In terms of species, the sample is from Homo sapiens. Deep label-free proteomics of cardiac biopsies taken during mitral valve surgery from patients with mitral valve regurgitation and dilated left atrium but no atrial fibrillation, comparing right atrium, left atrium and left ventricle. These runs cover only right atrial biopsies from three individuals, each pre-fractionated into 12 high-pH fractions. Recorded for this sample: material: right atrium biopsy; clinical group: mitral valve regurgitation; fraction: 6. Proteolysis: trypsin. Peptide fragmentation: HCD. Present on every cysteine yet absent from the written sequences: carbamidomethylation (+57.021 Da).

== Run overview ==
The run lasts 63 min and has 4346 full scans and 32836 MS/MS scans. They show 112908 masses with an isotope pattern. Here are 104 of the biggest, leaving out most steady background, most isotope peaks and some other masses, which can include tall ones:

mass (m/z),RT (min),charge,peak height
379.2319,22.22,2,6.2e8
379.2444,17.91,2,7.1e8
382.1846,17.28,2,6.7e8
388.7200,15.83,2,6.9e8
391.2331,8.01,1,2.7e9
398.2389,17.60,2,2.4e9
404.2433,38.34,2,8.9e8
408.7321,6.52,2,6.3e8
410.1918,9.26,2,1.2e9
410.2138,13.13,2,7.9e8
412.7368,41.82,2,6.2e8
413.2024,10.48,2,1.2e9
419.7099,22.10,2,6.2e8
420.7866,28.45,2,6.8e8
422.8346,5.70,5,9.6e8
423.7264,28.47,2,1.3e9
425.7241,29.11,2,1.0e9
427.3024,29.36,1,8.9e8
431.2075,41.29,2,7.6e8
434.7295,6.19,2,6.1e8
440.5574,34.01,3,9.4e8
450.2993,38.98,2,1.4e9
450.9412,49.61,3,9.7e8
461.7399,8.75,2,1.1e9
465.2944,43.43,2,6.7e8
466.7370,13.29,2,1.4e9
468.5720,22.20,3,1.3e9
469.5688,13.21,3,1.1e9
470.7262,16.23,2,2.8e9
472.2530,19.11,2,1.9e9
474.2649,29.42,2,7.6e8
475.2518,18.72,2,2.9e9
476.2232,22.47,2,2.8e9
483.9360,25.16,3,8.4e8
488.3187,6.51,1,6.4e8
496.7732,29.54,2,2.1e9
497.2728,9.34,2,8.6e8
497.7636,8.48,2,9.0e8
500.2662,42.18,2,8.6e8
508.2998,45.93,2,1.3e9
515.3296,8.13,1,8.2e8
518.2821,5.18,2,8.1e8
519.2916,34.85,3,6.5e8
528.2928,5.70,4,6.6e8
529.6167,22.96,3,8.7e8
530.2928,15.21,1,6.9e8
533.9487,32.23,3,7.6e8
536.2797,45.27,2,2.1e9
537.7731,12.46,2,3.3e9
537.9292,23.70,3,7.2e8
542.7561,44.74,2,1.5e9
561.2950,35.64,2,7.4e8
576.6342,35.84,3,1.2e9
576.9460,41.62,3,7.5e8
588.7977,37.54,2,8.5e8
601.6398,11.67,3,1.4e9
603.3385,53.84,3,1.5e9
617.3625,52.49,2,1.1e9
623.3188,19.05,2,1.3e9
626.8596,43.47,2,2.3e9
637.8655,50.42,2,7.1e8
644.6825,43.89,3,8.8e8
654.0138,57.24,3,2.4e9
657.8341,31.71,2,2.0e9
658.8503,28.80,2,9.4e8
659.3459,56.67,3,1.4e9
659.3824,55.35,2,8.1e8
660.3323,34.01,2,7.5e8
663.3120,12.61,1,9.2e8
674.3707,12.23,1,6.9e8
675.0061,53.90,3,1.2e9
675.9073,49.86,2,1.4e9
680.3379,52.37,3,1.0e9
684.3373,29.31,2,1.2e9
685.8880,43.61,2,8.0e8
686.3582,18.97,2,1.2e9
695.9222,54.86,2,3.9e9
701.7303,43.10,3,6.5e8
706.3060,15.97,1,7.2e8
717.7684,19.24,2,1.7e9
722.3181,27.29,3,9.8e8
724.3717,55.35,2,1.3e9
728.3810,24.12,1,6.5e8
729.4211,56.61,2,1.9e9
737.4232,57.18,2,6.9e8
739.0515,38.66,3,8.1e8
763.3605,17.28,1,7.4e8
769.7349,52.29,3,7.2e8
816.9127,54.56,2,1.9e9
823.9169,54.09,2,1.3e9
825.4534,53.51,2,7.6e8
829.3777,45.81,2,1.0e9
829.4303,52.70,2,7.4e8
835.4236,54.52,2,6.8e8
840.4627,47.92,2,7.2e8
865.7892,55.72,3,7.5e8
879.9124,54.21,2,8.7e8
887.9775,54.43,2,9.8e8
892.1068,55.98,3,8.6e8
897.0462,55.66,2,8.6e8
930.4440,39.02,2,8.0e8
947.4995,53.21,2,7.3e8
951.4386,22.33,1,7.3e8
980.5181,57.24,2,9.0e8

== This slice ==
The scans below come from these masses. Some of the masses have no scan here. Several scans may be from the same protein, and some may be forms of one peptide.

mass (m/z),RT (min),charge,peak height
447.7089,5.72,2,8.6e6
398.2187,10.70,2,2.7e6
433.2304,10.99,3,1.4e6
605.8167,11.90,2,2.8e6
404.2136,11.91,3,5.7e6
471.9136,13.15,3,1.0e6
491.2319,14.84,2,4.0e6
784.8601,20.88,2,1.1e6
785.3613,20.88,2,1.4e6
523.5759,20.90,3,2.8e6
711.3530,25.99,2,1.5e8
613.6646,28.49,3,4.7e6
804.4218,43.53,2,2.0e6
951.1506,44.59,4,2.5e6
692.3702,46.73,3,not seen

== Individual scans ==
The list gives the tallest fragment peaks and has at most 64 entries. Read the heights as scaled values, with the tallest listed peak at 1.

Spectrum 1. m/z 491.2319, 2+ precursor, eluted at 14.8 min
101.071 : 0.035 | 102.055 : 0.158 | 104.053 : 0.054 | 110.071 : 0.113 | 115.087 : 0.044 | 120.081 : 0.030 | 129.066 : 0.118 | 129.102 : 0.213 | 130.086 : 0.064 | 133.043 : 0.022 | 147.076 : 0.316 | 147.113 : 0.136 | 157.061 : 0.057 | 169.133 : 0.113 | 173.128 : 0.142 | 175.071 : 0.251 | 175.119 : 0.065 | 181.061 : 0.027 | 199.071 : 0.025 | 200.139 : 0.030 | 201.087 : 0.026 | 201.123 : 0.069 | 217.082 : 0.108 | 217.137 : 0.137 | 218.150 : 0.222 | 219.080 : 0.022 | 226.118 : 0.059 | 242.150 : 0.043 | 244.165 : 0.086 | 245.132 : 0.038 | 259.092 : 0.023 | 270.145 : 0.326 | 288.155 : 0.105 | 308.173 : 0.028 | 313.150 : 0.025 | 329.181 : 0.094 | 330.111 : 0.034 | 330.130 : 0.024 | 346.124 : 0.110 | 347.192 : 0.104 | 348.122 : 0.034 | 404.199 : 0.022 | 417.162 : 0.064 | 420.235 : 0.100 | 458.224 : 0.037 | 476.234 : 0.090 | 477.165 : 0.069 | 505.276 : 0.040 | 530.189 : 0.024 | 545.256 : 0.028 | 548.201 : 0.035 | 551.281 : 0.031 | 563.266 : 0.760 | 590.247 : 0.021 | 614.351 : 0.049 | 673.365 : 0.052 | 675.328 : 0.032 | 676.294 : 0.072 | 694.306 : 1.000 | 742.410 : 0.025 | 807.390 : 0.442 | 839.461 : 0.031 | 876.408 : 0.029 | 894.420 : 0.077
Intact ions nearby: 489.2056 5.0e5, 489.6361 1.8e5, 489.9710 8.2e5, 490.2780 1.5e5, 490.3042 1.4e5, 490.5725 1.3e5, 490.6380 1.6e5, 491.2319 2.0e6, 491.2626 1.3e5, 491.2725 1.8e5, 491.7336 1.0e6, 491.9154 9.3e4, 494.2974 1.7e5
Proposed sequence: SSLMSEEAK
How sure: very strong
Other possibilities: none
Peak identities:
694.306: y6
563.266: y5
807.390: y7
270.145: b3-H2O
147.076: a2
175.071: b2
218.150: y2
129.102: y1-H2O
102.055: immonium E
217.137: LM-CO internal
147.113: y1
346.124: SEE internal
217.082: SE internal
288.155: b3
347.192: y3
329.181: y3-H2O
476.234: y4
894.420: y8
676.294: y6-H2O
201.123: y2-NH3
477.165: MSEE internal
417.162: SEEA internal
130.086: y1-NH3
157.061: b2-H2O
104.053: immonium M
245.132: LM internal
458.224: y4-H2O
348.122: MSE internal
330.111: MSE-H2O internal
200.139: y2-H2O
876.408: y8-H2O
545.256: y5-H2O
201.087: EA internal
199.071: SE-H2O internal
330.130: EEA internal
259.092: EE internal
404.199: y7++
219.080: MS internal

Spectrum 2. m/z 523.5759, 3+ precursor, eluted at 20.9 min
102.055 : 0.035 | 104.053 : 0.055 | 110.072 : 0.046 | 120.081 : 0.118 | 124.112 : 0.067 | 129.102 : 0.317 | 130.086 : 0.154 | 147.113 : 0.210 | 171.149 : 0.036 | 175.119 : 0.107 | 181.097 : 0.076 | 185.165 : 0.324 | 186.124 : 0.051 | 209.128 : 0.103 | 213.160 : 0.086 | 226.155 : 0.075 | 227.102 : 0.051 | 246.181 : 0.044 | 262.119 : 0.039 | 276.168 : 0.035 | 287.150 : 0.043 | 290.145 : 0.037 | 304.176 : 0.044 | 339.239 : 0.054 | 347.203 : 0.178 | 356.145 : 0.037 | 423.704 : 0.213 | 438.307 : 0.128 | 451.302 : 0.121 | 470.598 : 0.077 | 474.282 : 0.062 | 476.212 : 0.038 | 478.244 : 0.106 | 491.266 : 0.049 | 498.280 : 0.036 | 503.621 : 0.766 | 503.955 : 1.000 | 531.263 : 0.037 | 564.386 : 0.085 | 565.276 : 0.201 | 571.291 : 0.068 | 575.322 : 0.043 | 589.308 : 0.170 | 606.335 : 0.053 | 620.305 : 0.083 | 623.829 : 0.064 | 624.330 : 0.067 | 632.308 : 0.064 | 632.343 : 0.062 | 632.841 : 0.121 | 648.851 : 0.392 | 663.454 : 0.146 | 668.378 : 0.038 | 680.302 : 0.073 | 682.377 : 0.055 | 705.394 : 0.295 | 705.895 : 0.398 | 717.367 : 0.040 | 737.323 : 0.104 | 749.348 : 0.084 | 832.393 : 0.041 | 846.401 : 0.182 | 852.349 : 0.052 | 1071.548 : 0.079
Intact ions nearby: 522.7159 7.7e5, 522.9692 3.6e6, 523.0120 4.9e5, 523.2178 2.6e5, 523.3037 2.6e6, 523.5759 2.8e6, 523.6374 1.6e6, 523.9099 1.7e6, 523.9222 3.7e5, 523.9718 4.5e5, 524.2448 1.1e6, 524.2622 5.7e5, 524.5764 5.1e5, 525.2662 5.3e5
Proposed sequence: FRVADQDGDSMATR
How sure: very strong
Other possibilities: none
Peak identities:
565.276: y5
347.203: y3
589.308: b5
120.081: immonium F
175.119: y1
478.244: y4
737.323: y7
680.302: y6
474.282: b4
104.053: immonium M
852.349: y8
304.176: b2
287.150: b2-NH3
832.393: b7
717.367: b6
276.168: y2

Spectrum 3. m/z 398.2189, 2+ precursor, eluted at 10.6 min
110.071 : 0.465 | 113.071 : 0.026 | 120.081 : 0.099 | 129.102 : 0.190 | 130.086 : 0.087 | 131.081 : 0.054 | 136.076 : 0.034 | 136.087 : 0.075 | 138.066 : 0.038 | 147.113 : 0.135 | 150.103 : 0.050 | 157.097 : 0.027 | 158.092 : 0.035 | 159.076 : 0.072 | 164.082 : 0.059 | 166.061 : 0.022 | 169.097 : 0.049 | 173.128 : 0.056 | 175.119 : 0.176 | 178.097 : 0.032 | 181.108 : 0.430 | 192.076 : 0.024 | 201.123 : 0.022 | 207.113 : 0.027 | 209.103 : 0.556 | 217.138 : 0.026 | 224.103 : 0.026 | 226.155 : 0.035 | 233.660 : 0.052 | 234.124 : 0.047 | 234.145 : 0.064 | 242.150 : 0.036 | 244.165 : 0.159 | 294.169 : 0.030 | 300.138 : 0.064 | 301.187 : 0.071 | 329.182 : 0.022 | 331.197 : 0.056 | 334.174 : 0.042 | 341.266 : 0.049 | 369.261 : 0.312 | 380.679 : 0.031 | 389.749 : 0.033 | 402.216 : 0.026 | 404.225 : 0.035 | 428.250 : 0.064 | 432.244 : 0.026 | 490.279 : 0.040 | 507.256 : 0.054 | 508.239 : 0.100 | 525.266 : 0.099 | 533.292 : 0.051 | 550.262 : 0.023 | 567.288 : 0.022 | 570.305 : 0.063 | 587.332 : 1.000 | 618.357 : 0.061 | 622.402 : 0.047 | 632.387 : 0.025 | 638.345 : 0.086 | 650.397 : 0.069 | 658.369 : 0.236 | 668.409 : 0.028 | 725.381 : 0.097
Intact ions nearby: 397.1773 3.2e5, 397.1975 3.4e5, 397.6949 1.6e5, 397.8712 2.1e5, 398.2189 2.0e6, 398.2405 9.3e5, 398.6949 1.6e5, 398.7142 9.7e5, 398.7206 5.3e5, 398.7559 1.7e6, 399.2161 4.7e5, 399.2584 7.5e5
Proposed sequence: HAPAMLR
How sure: very strong
Other possibilities: none
Peak identities:
587.332: y5
209.103: b2
110.071: immonium H
181.108: a2
658.369: y6
175.119: y1
300.138: PAM internal
570.305: y5-NH3
169.097: AP internal
490.279: y4
158.092: y1-NH3
294.169: y5++
402.216: y3-NH3
Probable co-eluting peptide: RLVPPSK/2 at m/z 398.76, with y1 147.113, y2 234.145, y3 331.197, b3 369.261, y4 428.250, b6 650.397

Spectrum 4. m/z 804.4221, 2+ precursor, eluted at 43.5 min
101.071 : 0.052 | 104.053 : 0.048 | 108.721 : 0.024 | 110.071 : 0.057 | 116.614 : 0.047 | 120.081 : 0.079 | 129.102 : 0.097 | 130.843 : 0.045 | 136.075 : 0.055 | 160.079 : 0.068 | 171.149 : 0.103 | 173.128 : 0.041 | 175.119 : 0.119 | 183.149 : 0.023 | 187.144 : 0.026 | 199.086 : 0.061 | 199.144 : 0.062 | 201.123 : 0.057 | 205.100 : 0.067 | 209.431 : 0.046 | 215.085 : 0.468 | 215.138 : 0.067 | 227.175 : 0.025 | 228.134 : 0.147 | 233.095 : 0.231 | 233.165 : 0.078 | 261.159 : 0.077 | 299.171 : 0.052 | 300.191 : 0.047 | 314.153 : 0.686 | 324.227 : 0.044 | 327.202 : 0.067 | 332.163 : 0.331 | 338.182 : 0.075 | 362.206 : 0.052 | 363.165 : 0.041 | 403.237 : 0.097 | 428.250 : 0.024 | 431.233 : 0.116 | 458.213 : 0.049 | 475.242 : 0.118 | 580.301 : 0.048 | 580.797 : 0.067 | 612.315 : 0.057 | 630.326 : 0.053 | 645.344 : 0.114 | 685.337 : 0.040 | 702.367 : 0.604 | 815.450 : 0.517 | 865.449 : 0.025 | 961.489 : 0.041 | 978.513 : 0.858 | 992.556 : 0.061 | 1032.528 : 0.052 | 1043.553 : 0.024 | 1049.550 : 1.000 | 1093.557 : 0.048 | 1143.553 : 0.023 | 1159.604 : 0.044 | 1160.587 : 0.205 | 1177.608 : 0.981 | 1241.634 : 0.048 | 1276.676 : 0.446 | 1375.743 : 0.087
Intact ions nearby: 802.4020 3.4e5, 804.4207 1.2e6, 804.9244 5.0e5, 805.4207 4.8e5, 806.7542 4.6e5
Proposed sequence: MTVVQAYIGGIHYR
How sure: very strong
Other possibilities: none
Peak identities:
1049.550: y9
1177.608: y10
978.513: y8
314.153: b3-H2O
702.367: y6
815.450: y7
215.085: b2-H2O
1276.676: y11
332.163: b3
233.095: b2
1160.587: y10-NH3
228.134: VQ internal
175.119: y1
475.242: y3
431.233: b4
645.344: y5
171.149: VV-CO internal
403.237: a4
1375.743: y12
338.182: y2
580.797: y10-NH3++
327.202: VVQ internal
205.100: a2
199.144: VV internal
201.123: TV internal
612.315: b6-H2O
110.071: immonium H
136.075: immonium Y
630.326: b6
299.171: VQA internal
1032.528: y9-NH3
101.071: immonium Q
458.213: y3-NH3
104.053: immonium M
300.191: TVV internal
961.489: y8-NH3
363.165: QAY internal
173.128: TV-CO internal
685.337: y6-NH3
428.250: TVVQ internal

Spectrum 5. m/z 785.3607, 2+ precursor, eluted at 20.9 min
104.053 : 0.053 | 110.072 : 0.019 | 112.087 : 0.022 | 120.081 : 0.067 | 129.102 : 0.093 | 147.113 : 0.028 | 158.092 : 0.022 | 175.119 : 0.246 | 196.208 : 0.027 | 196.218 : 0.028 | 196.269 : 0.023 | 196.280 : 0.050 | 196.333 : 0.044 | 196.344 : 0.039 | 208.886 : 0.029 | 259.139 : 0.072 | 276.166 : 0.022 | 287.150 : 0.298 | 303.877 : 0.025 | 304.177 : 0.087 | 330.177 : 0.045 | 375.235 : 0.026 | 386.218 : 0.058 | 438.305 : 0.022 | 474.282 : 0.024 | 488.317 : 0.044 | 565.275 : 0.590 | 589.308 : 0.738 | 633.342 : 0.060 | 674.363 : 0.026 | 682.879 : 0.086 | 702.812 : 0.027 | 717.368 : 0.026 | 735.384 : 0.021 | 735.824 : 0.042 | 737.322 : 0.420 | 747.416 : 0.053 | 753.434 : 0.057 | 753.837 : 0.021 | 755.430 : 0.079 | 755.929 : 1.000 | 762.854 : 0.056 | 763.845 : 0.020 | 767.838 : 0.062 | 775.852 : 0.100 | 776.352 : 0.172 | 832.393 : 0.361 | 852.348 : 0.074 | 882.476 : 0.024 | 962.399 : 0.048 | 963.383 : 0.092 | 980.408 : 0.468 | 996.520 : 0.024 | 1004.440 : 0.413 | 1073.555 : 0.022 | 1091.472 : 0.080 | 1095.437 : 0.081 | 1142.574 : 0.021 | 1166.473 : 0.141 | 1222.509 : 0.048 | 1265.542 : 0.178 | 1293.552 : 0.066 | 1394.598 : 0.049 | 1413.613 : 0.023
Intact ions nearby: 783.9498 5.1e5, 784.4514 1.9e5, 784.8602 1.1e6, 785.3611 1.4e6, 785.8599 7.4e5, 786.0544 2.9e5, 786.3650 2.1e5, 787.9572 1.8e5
Proposed sequence: FRVADQDGDSMATR selected as M+1
How sure: very strong
Other possibilities: none
Peak identities:
589.308: b5
565.275: y5
980.408: y9
737.322: y7
1004.440: b9
832.393: b7
287.150: b2-NH3
175.119: y1
1265.542: y12
776.352: prec-NH3++
1166.473: y11
775.852: prec-H2O++
963.383: y9-NH3
304.177: b2
1095.437: y10
1091.472: b10
852.348: y8
259.139: y2-NH3
120.081: immonium F
1293.552: b12
386.218: b3-NH3
104.053: immonium M
1394.598: b13
1222.509: b11
962.399: y9-H2O
330.177: y3-NH3
702.812: y13-NH3++
717.368: b6
474.282: b4
158.092: y1-NH3
112.087: immonium R-NH3
276.166: y2

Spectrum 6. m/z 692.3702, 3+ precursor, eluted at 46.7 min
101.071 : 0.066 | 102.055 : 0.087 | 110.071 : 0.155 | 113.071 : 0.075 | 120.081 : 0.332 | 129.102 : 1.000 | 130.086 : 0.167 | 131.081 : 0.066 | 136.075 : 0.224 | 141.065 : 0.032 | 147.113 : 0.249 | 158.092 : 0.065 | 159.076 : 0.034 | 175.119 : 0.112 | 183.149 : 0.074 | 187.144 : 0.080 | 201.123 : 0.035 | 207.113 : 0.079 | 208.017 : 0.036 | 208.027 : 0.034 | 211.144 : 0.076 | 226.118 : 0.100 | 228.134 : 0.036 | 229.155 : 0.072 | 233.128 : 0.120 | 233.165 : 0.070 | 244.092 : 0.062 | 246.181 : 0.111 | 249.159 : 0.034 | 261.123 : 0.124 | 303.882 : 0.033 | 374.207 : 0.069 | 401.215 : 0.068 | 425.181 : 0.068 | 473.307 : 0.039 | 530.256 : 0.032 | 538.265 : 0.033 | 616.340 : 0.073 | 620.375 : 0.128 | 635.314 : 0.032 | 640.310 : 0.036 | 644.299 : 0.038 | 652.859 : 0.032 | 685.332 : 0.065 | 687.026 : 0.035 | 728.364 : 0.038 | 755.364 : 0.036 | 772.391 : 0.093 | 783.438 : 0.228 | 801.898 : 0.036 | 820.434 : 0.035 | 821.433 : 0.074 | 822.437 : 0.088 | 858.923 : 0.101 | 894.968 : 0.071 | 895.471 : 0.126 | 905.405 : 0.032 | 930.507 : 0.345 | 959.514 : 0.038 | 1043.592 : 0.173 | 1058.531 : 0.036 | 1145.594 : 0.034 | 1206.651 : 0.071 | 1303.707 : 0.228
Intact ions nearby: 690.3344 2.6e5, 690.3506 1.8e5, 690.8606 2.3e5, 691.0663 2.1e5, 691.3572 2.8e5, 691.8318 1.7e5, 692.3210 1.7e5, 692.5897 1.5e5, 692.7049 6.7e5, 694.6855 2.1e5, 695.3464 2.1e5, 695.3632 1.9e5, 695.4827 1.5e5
Proposed sequence: GTKNENKPYLFYFNIVK
How sure: very strong
Other possibilities: none
Peak identities:
129.102: y1-H2O
930.507: y7
120.081: immonium F
147.113: y1
783.438: y6
1303.707: y10
136.075: immonium Y
1043.592: y8
130.086: y1-NH3
620.375: y5
895.471: y14++ isotope
261.123: PY internal
233.128: PY-CO internal
246.181: y2
858.923: b14++
772.391: b7
102.055: immonium E
229.155: y2-NH3
1206.651: y9
894.968: y14++
374.207: PYL internal
425.181: YFN internal
401.215: b4
131.081: a2
244.092: NE internal
473.307: y4
728.364: b12++
644.299: b6
228.134: NI internal
801.898: b13++
755.364: b7-NH3
159.076: b2
1145.594: b10
538.265: YFNI internal
530.256: b5
141.065: b2-H2O

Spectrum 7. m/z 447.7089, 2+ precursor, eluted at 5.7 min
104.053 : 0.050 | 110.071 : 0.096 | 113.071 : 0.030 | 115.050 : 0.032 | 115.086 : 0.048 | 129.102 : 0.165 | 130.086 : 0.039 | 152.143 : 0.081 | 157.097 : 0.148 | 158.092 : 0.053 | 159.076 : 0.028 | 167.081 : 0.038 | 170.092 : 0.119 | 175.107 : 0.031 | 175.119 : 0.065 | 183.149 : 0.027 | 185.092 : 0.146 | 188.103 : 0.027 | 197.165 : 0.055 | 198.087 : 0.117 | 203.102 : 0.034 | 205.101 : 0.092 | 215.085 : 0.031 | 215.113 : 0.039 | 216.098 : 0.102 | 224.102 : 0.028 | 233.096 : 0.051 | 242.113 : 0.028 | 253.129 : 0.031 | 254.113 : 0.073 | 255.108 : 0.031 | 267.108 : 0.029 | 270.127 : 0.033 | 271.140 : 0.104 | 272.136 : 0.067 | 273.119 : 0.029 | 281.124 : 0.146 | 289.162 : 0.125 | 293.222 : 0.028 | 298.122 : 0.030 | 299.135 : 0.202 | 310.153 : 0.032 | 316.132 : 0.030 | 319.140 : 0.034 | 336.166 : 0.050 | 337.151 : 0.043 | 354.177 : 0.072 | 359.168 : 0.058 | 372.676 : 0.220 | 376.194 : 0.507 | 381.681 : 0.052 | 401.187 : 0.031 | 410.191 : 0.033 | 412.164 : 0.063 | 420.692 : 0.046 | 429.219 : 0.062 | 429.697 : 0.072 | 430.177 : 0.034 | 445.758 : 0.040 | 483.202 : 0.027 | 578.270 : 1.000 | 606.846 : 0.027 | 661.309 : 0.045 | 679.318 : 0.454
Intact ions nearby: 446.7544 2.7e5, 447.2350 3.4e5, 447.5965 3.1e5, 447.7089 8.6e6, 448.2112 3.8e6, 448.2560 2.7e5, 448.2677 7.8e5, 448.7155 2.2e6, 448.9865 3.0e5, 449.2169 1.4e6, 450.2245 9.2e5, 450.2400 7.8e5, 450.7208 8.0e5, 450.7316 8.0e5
Proposed sequence: GGTTMASGGR
How sure: very strong
Other possibilities: none
Peak identities:
578.270: y6
376.194: y4
679.318: y7
299.135: b4-H2O
185.092: TT-H2O internal
281.124: y6-NH3++
289.162: y3
198.087: b3-H2O
216.098: b3
205.101: TM-CO internal
272.136: y3-NH3
175.119: y1
429.219: y5-H2O
359.168: y4-NH3
158.092: y1-NH3
381.681: y8-H2O++
233.096: TM internal
104.053: immonium M
661.309: y7-H2O
215.113: y2-NH3
203.102: TT internal
430.177: b5-H2O
410.191: y9-H2O++
115.050: b2
215.085: TM-H2O internal
175.107: TT-CO internal
273.119: ASGG internal
159.076: GT internal
188.103: a3

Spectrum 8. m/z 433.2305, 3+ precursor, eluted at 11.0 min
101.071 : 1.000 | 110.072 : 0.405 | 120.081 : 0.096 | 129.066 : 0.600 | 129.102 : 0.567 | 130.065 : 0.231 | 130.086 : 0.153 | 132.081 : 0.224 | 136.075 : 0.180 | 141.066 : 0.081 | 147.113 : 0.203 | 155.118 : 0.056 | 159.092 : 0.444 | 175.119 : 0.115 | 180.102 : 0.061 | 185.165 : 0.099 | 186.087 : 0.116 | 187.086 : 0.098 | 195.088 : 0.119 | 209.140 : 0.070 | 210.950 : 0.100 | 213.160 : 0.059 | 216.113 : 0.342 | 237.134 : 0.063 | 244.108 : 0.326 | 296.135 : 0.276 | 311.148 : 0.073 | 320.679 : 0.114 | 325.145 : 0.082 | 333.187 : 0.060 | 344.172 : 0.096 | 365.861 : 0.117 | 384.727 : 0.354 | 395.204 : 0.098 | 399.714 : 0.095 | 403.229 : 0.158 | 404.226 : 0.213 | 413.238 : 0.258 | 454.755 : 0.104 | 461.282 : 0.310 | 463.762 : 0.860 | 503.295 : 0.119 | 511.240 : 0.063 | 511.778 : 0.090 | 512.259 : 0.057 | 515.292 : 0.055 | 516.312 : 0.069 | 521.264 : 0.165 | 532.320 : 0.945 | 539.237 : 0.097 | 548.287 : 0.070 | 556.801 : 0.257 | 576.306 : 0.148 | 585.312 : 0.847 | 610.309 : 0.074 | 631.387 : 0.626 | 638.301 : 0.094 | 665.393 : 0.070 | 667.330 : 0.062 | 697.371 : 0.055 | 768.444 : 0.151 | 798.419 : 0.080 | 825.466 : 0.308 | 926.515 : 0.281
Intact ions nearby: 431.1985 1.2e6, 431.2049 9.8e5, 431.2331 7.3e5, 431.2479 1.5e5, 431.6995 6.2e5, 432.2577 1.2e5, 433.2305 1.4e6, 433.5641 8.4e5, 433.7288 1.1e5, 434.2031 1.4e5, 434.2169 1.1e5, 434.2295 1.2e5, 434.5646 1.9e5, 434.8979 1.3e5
Proposed sequence: GAGWTGHVAGTRK
How sure: very strong
Other possibilities: none
Peak identities:
101.071: a2
532.320: y5
463.762: y9++
585.312: y11++
631.387: y6
129.066: b2
129.102: y1-H2O
159.092: immonium W
110.072: immonium H
384.727: y7++
216.113: GW-CO internal
244.108: GW internal
461.282: y4
825.466: y8
926.515: y9
296.135: TGH internal
413.238: y8++
556.801: y10++
147.113: y1
130.086: y1-NH3
768.444: y7
576.306: y11-H2O++
195.088: GH internal
186.087: b3
454.755: y9-H2O++
395.204: TGHV internal
325.145: b7-H2O++
548.287: y10-NH3++
209.140: HV-CO internal
237.134: HV internal
515.292: y5-NH3

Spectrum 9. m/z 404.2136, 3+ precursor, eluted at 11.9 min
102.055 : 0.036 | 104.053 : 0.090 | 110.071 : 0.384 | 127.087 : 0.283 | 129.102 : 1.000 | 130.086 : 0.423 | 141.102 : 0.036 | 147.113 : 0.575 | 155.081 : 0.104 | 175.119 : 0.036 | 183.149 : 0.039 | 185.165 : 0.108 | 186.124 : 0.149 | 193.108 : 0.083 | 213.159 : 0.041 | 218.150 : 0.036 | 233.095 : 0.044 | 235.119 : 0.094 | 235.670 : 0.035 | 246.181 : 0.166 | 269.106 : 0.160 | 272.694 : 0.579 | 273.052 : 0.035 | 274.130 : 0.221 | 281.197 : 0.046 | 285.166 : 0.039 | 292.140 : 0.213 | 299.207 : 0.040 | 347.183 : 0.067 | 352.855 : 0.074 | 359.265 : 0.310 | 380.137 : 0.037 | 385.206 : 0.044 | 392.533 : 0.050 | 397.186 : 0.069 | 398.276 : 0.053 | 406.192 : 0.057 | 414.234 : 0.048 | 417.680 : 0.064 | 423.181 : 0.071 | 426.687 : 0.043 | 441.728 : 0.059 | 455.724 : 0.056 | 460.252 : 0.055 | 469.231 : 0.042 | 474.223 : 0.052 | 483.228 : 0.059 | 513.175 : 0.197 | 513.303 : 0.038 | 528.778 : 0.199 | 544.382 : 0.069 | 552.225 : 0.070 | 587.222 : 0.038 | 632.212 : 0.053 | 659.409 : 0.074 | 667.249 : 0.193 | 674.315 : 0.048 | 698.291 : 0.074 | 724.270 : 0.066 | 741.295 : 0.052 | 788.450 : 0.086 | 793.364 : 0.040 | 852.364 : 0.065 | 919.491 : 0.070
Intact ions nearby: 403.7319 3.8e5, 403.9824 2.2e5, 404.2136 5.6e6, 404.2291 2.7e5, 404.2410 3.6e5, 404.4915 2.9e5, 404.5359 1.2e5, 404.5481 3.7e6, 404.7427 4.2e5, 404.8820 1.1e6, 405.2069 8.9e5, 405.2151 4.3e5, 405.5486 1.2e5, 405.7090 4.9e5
Proposed sequence: GPHMEDGKLVK
How sure: very strong
Other possibilities: none
Peak identities:
129.102: y1-H2O
272.694: y5++
147.113: y1
130.086: y1-NH3
110.071: immonium H
359.265: y3
127.087: a2
274.130: b3-H2O
292.140: b3
528.778: y9++
513.175: HMED internal
667.249: b6
246.181: y2
269.106: HM internal
186.124: GK internal
185.165: LV-CO internal
155.081: b2
235.119: PH internal
104.053: immonium M
788.450: y7
352.855: y9+++
659.409: y6
423.181: b4
919.491: y8
552.225: b5
544.382: y5
724.270: b7
852.364: b8
417.680: b8-H2O++
483.228: b9++
460.252: y8++
398.276: GKLV internal
474.223: b9-H2O++
414.234: DGKL internal
385.206: y10+++
426.687: b8++
213.159: LV internal
299.207: GKL internal
102.055: immonium E
235.670: y4-NH3++

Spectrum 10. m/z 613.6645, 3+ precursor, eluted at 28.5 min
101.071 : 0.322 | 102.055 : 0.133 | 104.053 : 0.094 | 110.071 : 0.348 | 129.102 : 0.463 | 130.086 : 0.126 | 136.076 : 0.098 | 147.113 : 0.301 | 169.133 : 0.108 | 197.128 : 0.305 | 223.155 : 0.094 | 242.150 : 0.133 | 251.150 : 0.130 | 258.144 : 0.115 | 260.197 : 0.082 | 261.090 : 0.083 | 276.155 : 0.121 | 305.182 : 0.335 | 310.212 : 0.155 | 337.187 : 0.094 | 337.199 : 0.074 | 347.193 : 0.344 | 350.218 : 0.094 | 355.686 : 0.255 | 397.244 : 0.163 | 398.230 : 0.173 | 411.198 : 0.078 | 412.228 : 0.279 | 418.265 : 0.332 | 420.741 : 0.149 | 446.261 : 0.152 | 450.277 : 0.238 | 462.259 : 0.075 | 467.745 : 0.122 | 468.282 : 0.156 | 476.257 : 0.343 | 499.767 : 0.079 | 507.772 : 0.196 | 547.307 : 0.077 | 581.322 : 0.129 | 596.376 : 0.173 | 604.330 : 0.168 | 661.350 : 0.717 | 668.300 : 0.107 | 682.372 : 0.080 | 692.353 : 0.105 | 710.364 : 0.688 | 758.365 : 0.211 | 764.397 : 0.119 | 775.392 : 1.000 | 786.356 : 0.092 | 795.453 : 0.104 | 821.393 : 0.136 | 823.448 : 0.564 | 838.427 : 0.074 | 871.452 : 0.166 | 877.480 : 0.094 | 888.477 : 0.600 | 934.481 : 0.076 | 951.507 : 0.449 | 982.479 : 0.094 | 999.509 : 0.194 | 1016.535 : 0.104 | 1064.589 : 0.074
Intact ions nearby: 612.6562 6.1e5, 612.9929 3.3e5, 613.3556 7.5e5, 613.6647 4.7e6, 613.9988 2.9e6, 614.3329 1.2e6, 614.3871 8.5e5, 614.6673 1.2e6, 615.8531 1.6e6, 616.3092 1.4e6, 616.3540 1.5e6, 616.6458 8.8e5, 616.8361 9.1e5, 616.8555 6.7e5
Proposed sequence: KAHIMEIQLNGGTVAEK
How sure: very strong
Other possibilities: none
Peak identities:
775.392: y8
661.350: y7
710.364: b6
888.477: y9
823.448: b7
129.102: y1-H2O
951.507: b8
110.071: immonium H
347.193: y3
476.257: b8++
101.071: immonium Q
147.113: y1
412.228: b7++
355.686: b6++
450.277: b4
758.365: y8-NH3
999.509: y10-NH3
604.330: y6
871.452: y9-NH3
446.261: y4
242.150: IQ internal
102.055: immonium E
251.150: HI internal
581.322: b5
130.086: y1-NH3
467.745: b8-NH3++
276.155: y2
258.144: y2-H2O
692.353: b6-H2O
795.453: a7
1016.535: y10
223.155: HI-CO internal
104.053: immonium M
261.090: ME internal
682.372: a6
499.767: y10-H2O++
547.307: y5
934.481: b8-NH3
838.427: b16-NH3++
337.199: b3
1064.589: b9

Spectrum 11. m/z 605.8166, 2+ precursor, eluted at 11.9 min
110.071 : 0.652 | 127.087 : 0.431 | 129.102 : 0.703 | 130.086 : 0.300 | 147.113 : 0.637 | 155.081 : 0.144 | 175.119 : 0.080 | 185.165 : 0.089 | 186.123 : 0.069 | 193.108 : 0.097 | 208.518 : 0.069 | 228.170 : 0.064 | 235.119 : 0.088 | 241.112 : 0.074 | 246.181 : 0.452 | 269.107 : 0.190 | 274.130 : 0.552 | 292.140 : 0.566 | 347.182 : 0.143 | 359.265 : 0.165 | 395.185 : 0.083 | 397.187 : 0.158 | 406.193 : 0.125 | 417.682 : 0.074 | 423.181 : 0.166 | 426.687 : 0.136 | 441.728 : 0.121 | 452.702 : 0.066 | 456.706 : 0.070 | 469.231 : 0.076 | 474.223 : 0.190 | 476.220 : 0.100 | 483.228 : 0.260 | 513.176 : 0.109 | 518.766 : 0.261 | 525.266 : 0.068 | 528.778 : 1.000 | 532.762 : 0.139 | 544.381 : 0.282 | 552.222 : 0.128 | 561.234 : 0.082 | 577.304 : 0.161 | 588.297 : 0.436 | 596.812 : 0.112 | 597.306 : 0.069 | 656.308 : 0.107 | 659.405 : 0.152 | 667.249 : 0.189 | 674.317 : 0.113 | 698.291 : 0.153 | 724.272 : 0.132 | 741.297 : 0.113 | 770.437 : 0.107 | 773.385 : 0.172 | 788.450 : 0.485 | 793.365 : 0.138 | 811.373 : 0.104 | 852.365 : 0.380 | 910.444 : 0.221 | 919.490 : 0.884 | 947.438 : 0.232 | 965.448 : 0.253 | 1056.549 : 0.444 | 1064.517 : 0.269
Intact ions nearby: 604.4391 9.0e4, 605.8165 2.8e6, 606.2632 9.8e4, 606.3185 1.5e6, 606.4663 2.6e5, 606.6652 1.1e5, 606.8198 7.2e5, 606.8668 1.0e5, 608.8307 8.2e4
The same neutral mass as scan 9, in a different charge state and at about the same time. The peaks in common include that scan's y1, y2, y3, y5, y6, y7, y8 and y9++.
Proposed sequence: GPHMEDGKLVK
How sure: very strong
Other possibilities: none
Peak identities:
528.778: y9++
919.490: y8
129.102: y1-H2O
110.071: immonium H
147.113: y1
292.140: b3
274.130: b3-H2O
788.450: y7
246.181: y2
1056.549: y9
127.087: a2
852.365: b8
130.086: y1-NH3
544.381: y5
1064.517: b10
483.228: b9++
965.448: b9
947.438: b9-H2O
269.107: HM internal
474.223: b9-H2O++
667.249: b6
423.181: b4
359.265: y3
577.304: y10++
659.405: y6
155.081: b2
532.762: b10++
426.687: b8++
724.272: b7
552.222: b5
596.812: prec-H2O++
513.176: HMED internal
770.437: y7-H2O
235.119: PH internal
395.185: a4
241.112: HM-CO internal
417.682: b8-H2O++
597.306: prec-NH3++
186.123: GK internal
228.170: y2-H2O

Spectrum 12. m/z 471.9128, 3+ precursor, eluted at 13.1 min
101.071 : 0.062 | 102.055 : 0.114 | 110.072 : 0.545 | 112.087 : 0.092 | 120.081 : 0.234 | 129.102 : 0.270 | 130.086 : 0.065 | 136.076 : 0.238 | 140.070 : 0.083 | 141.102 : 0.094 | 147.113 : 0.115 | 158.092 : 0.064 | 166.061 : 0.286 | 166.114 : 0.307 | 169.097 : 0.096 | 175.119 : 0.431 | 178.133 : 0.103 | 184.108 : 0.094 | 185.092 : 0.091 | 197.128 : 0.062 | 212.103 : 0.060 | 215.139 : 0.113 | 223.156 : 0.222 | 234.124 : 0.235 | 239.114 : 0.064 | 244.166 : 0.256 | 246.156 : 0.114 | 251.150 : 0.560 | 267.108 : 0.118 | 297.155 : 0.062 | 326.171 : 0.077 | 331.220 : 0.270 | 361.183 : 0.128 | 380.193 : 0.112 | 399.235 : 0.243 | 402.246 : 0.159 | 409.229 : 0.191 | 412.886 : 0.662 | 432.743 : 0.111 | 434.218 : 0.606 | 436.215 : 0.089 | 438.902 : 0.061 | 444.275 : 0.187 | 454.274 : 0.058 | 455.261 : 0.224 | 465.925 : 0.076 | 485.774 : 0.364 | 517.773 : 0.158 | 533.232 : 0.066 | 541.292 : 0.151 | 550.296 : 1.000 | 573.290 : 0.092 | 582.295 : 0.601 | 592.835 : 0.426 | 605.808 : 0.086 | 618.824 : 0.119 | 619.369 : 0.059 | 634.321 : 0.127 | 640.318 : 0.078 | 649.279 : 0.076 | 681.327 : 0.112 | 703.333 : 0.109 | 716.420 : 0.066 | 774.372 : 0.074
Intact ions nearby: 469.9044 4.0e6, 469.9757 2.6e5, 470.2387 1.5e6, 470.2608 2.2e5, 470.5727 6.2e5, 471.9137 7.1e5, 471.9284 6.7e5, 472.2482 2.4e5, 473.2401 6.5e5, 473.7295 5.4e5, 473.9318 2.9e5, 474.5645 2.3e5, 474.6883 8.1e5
Proposed sequence: LHELTVM[Oxidation]QDRR
How sure: strong
Other possibilities: none
Peak identities:
550.296: y9-CH4SO++
434.218: y10+++
582.295: y9++
251.150: b2
110.072: immonium H
175.119: y1
485.774: y8-CH4SO++
166.114: y2++
331.220: y2
223.156: a2
517.773: y8++
102.055: immonium E
380.193: b3
703.333: y5-H2O
573.290: y9-H2O++
112.087: immonium R-NH3
158.092: y1-NH3
101.071: immonium Q

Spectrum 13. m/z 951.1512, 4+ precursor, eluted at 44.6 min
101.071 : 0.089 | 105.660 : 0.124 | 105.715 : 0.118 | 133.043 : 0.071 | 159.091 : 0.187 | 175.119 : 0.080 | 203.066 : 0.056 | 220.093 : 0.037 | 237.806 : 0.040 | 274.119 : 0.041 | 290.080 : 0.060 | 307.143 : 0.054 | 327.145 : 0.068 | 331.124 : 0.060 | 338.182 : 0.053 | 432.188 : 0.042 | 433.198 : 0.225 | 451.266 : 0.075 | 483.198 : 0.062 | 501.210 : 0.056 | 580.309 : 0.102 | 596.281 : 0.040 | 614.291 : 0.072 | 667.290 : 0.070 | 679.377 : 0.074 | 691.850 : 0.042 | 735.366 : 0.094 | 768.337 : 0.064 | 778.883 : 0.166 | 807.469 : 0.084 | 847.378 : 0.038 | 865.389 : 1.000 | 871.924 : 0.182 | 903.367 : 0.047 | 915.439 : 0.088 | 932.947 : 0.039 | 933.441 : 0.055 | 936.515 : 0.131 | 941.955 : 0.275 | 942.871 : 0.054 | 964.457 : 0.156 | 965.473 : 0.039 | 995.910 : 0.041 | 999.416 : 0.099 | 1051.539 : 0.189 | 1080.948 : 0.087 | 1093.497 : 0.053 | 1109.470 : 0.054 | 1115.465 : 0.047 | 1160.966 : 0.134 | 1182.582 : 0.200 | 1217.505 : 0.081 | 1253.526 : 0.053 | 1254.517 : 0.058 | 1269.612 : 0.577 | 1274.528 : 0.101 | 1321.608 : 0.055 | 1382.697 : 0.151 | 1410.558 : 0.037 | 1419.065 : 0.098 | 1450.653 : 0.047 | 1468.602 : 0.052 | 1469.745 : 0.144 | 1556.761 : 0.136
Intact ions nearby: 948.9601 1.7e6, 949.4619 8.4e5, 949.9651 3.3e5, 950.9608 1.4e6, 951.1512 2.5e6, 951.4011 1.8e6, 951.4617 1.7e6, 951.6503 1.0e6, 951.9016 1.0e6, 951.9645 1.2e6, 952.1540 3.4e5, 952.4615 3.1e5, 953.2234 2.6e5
Proposed sequence: SDQPMCEEHEEERINIYCLNCEVPTCSLCK selected as M+1
How sure: strong
Other possibilities: none
Peak identities:
865.389: y7
433.198: y7++
964.457: y8
1160.966: b18++
1274.528: b20++
999.416: b16++
1419.065: b22++
101.071: immonium Q
1080.948: b17++
1217.505: b19++
133.043: immonium C(cam)
667.290: y5
768.337: y6
331.124: b3
203.066: b2
307.143: y2
942.871: b15++
1253.526: y10
1093.497: y9
1468.602: b23++
903.367: b21+++
847.378: y7-H2O
1410.558: b22-NH3++

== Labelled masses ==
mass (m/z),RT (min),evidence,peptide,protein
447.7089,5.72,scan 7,GGTTMASGGR,TRIM55
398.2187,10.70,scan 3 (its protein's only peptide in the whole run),HAPAMLR,PRRC2A (rests on one peptide)
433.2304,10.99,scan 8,GAGWTGHVAGTRK,QPRT
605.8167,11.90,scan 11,GPHMEDGKLVK,RPL3L
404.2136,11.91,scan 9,GPHMEDGKLVK,RPL3L
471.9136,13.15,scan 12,LHELTVM[Oxidation]QDRR,KIF5B
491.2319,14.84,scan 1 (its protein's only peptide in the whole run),SSLMSEEAK,STX8 (rests on one peptide)
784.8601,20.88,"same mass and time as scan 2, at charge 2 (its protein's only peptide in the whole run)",FRVADQDGDSMATR,RCN3 (rests on one peptide)
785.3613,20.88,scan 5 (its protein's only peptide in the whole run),FRVADQDGDSMATR selected as M+1,RCN3 (rests on one peptide)
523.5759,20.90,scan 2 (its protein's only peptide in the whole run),FRVADQDGDSMATR,RCN3 (rests on one peptide)
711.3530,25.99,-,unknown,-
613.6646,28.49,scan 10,KAHIMEIQLNGGTVAEK,RPL3L
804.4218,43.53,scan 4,MTVVQAYIGGIHYR,ATP2B4
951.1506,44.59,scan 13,SDQPMCEEHEEERINIYCLNCEVPTCSLCK selected as M+1,TRIM55
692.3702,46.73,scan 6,GTKNENKPYLFYFNIVK,SLC44A2

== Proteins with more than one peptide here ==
- Scans 7 and 13: 2 peptides of Tripartite motif-containing protein 55 (TRIM55, Q9BYV6). These scans cover residues 66-75 and 119-148 of its 548 residues.
- Scans 9, 10 and 11: 2 peptides of Ribosomal protein uL3-like (RPL3L, Q92901). These scans cover residues 177-193 and 290-300 of its 407 residues.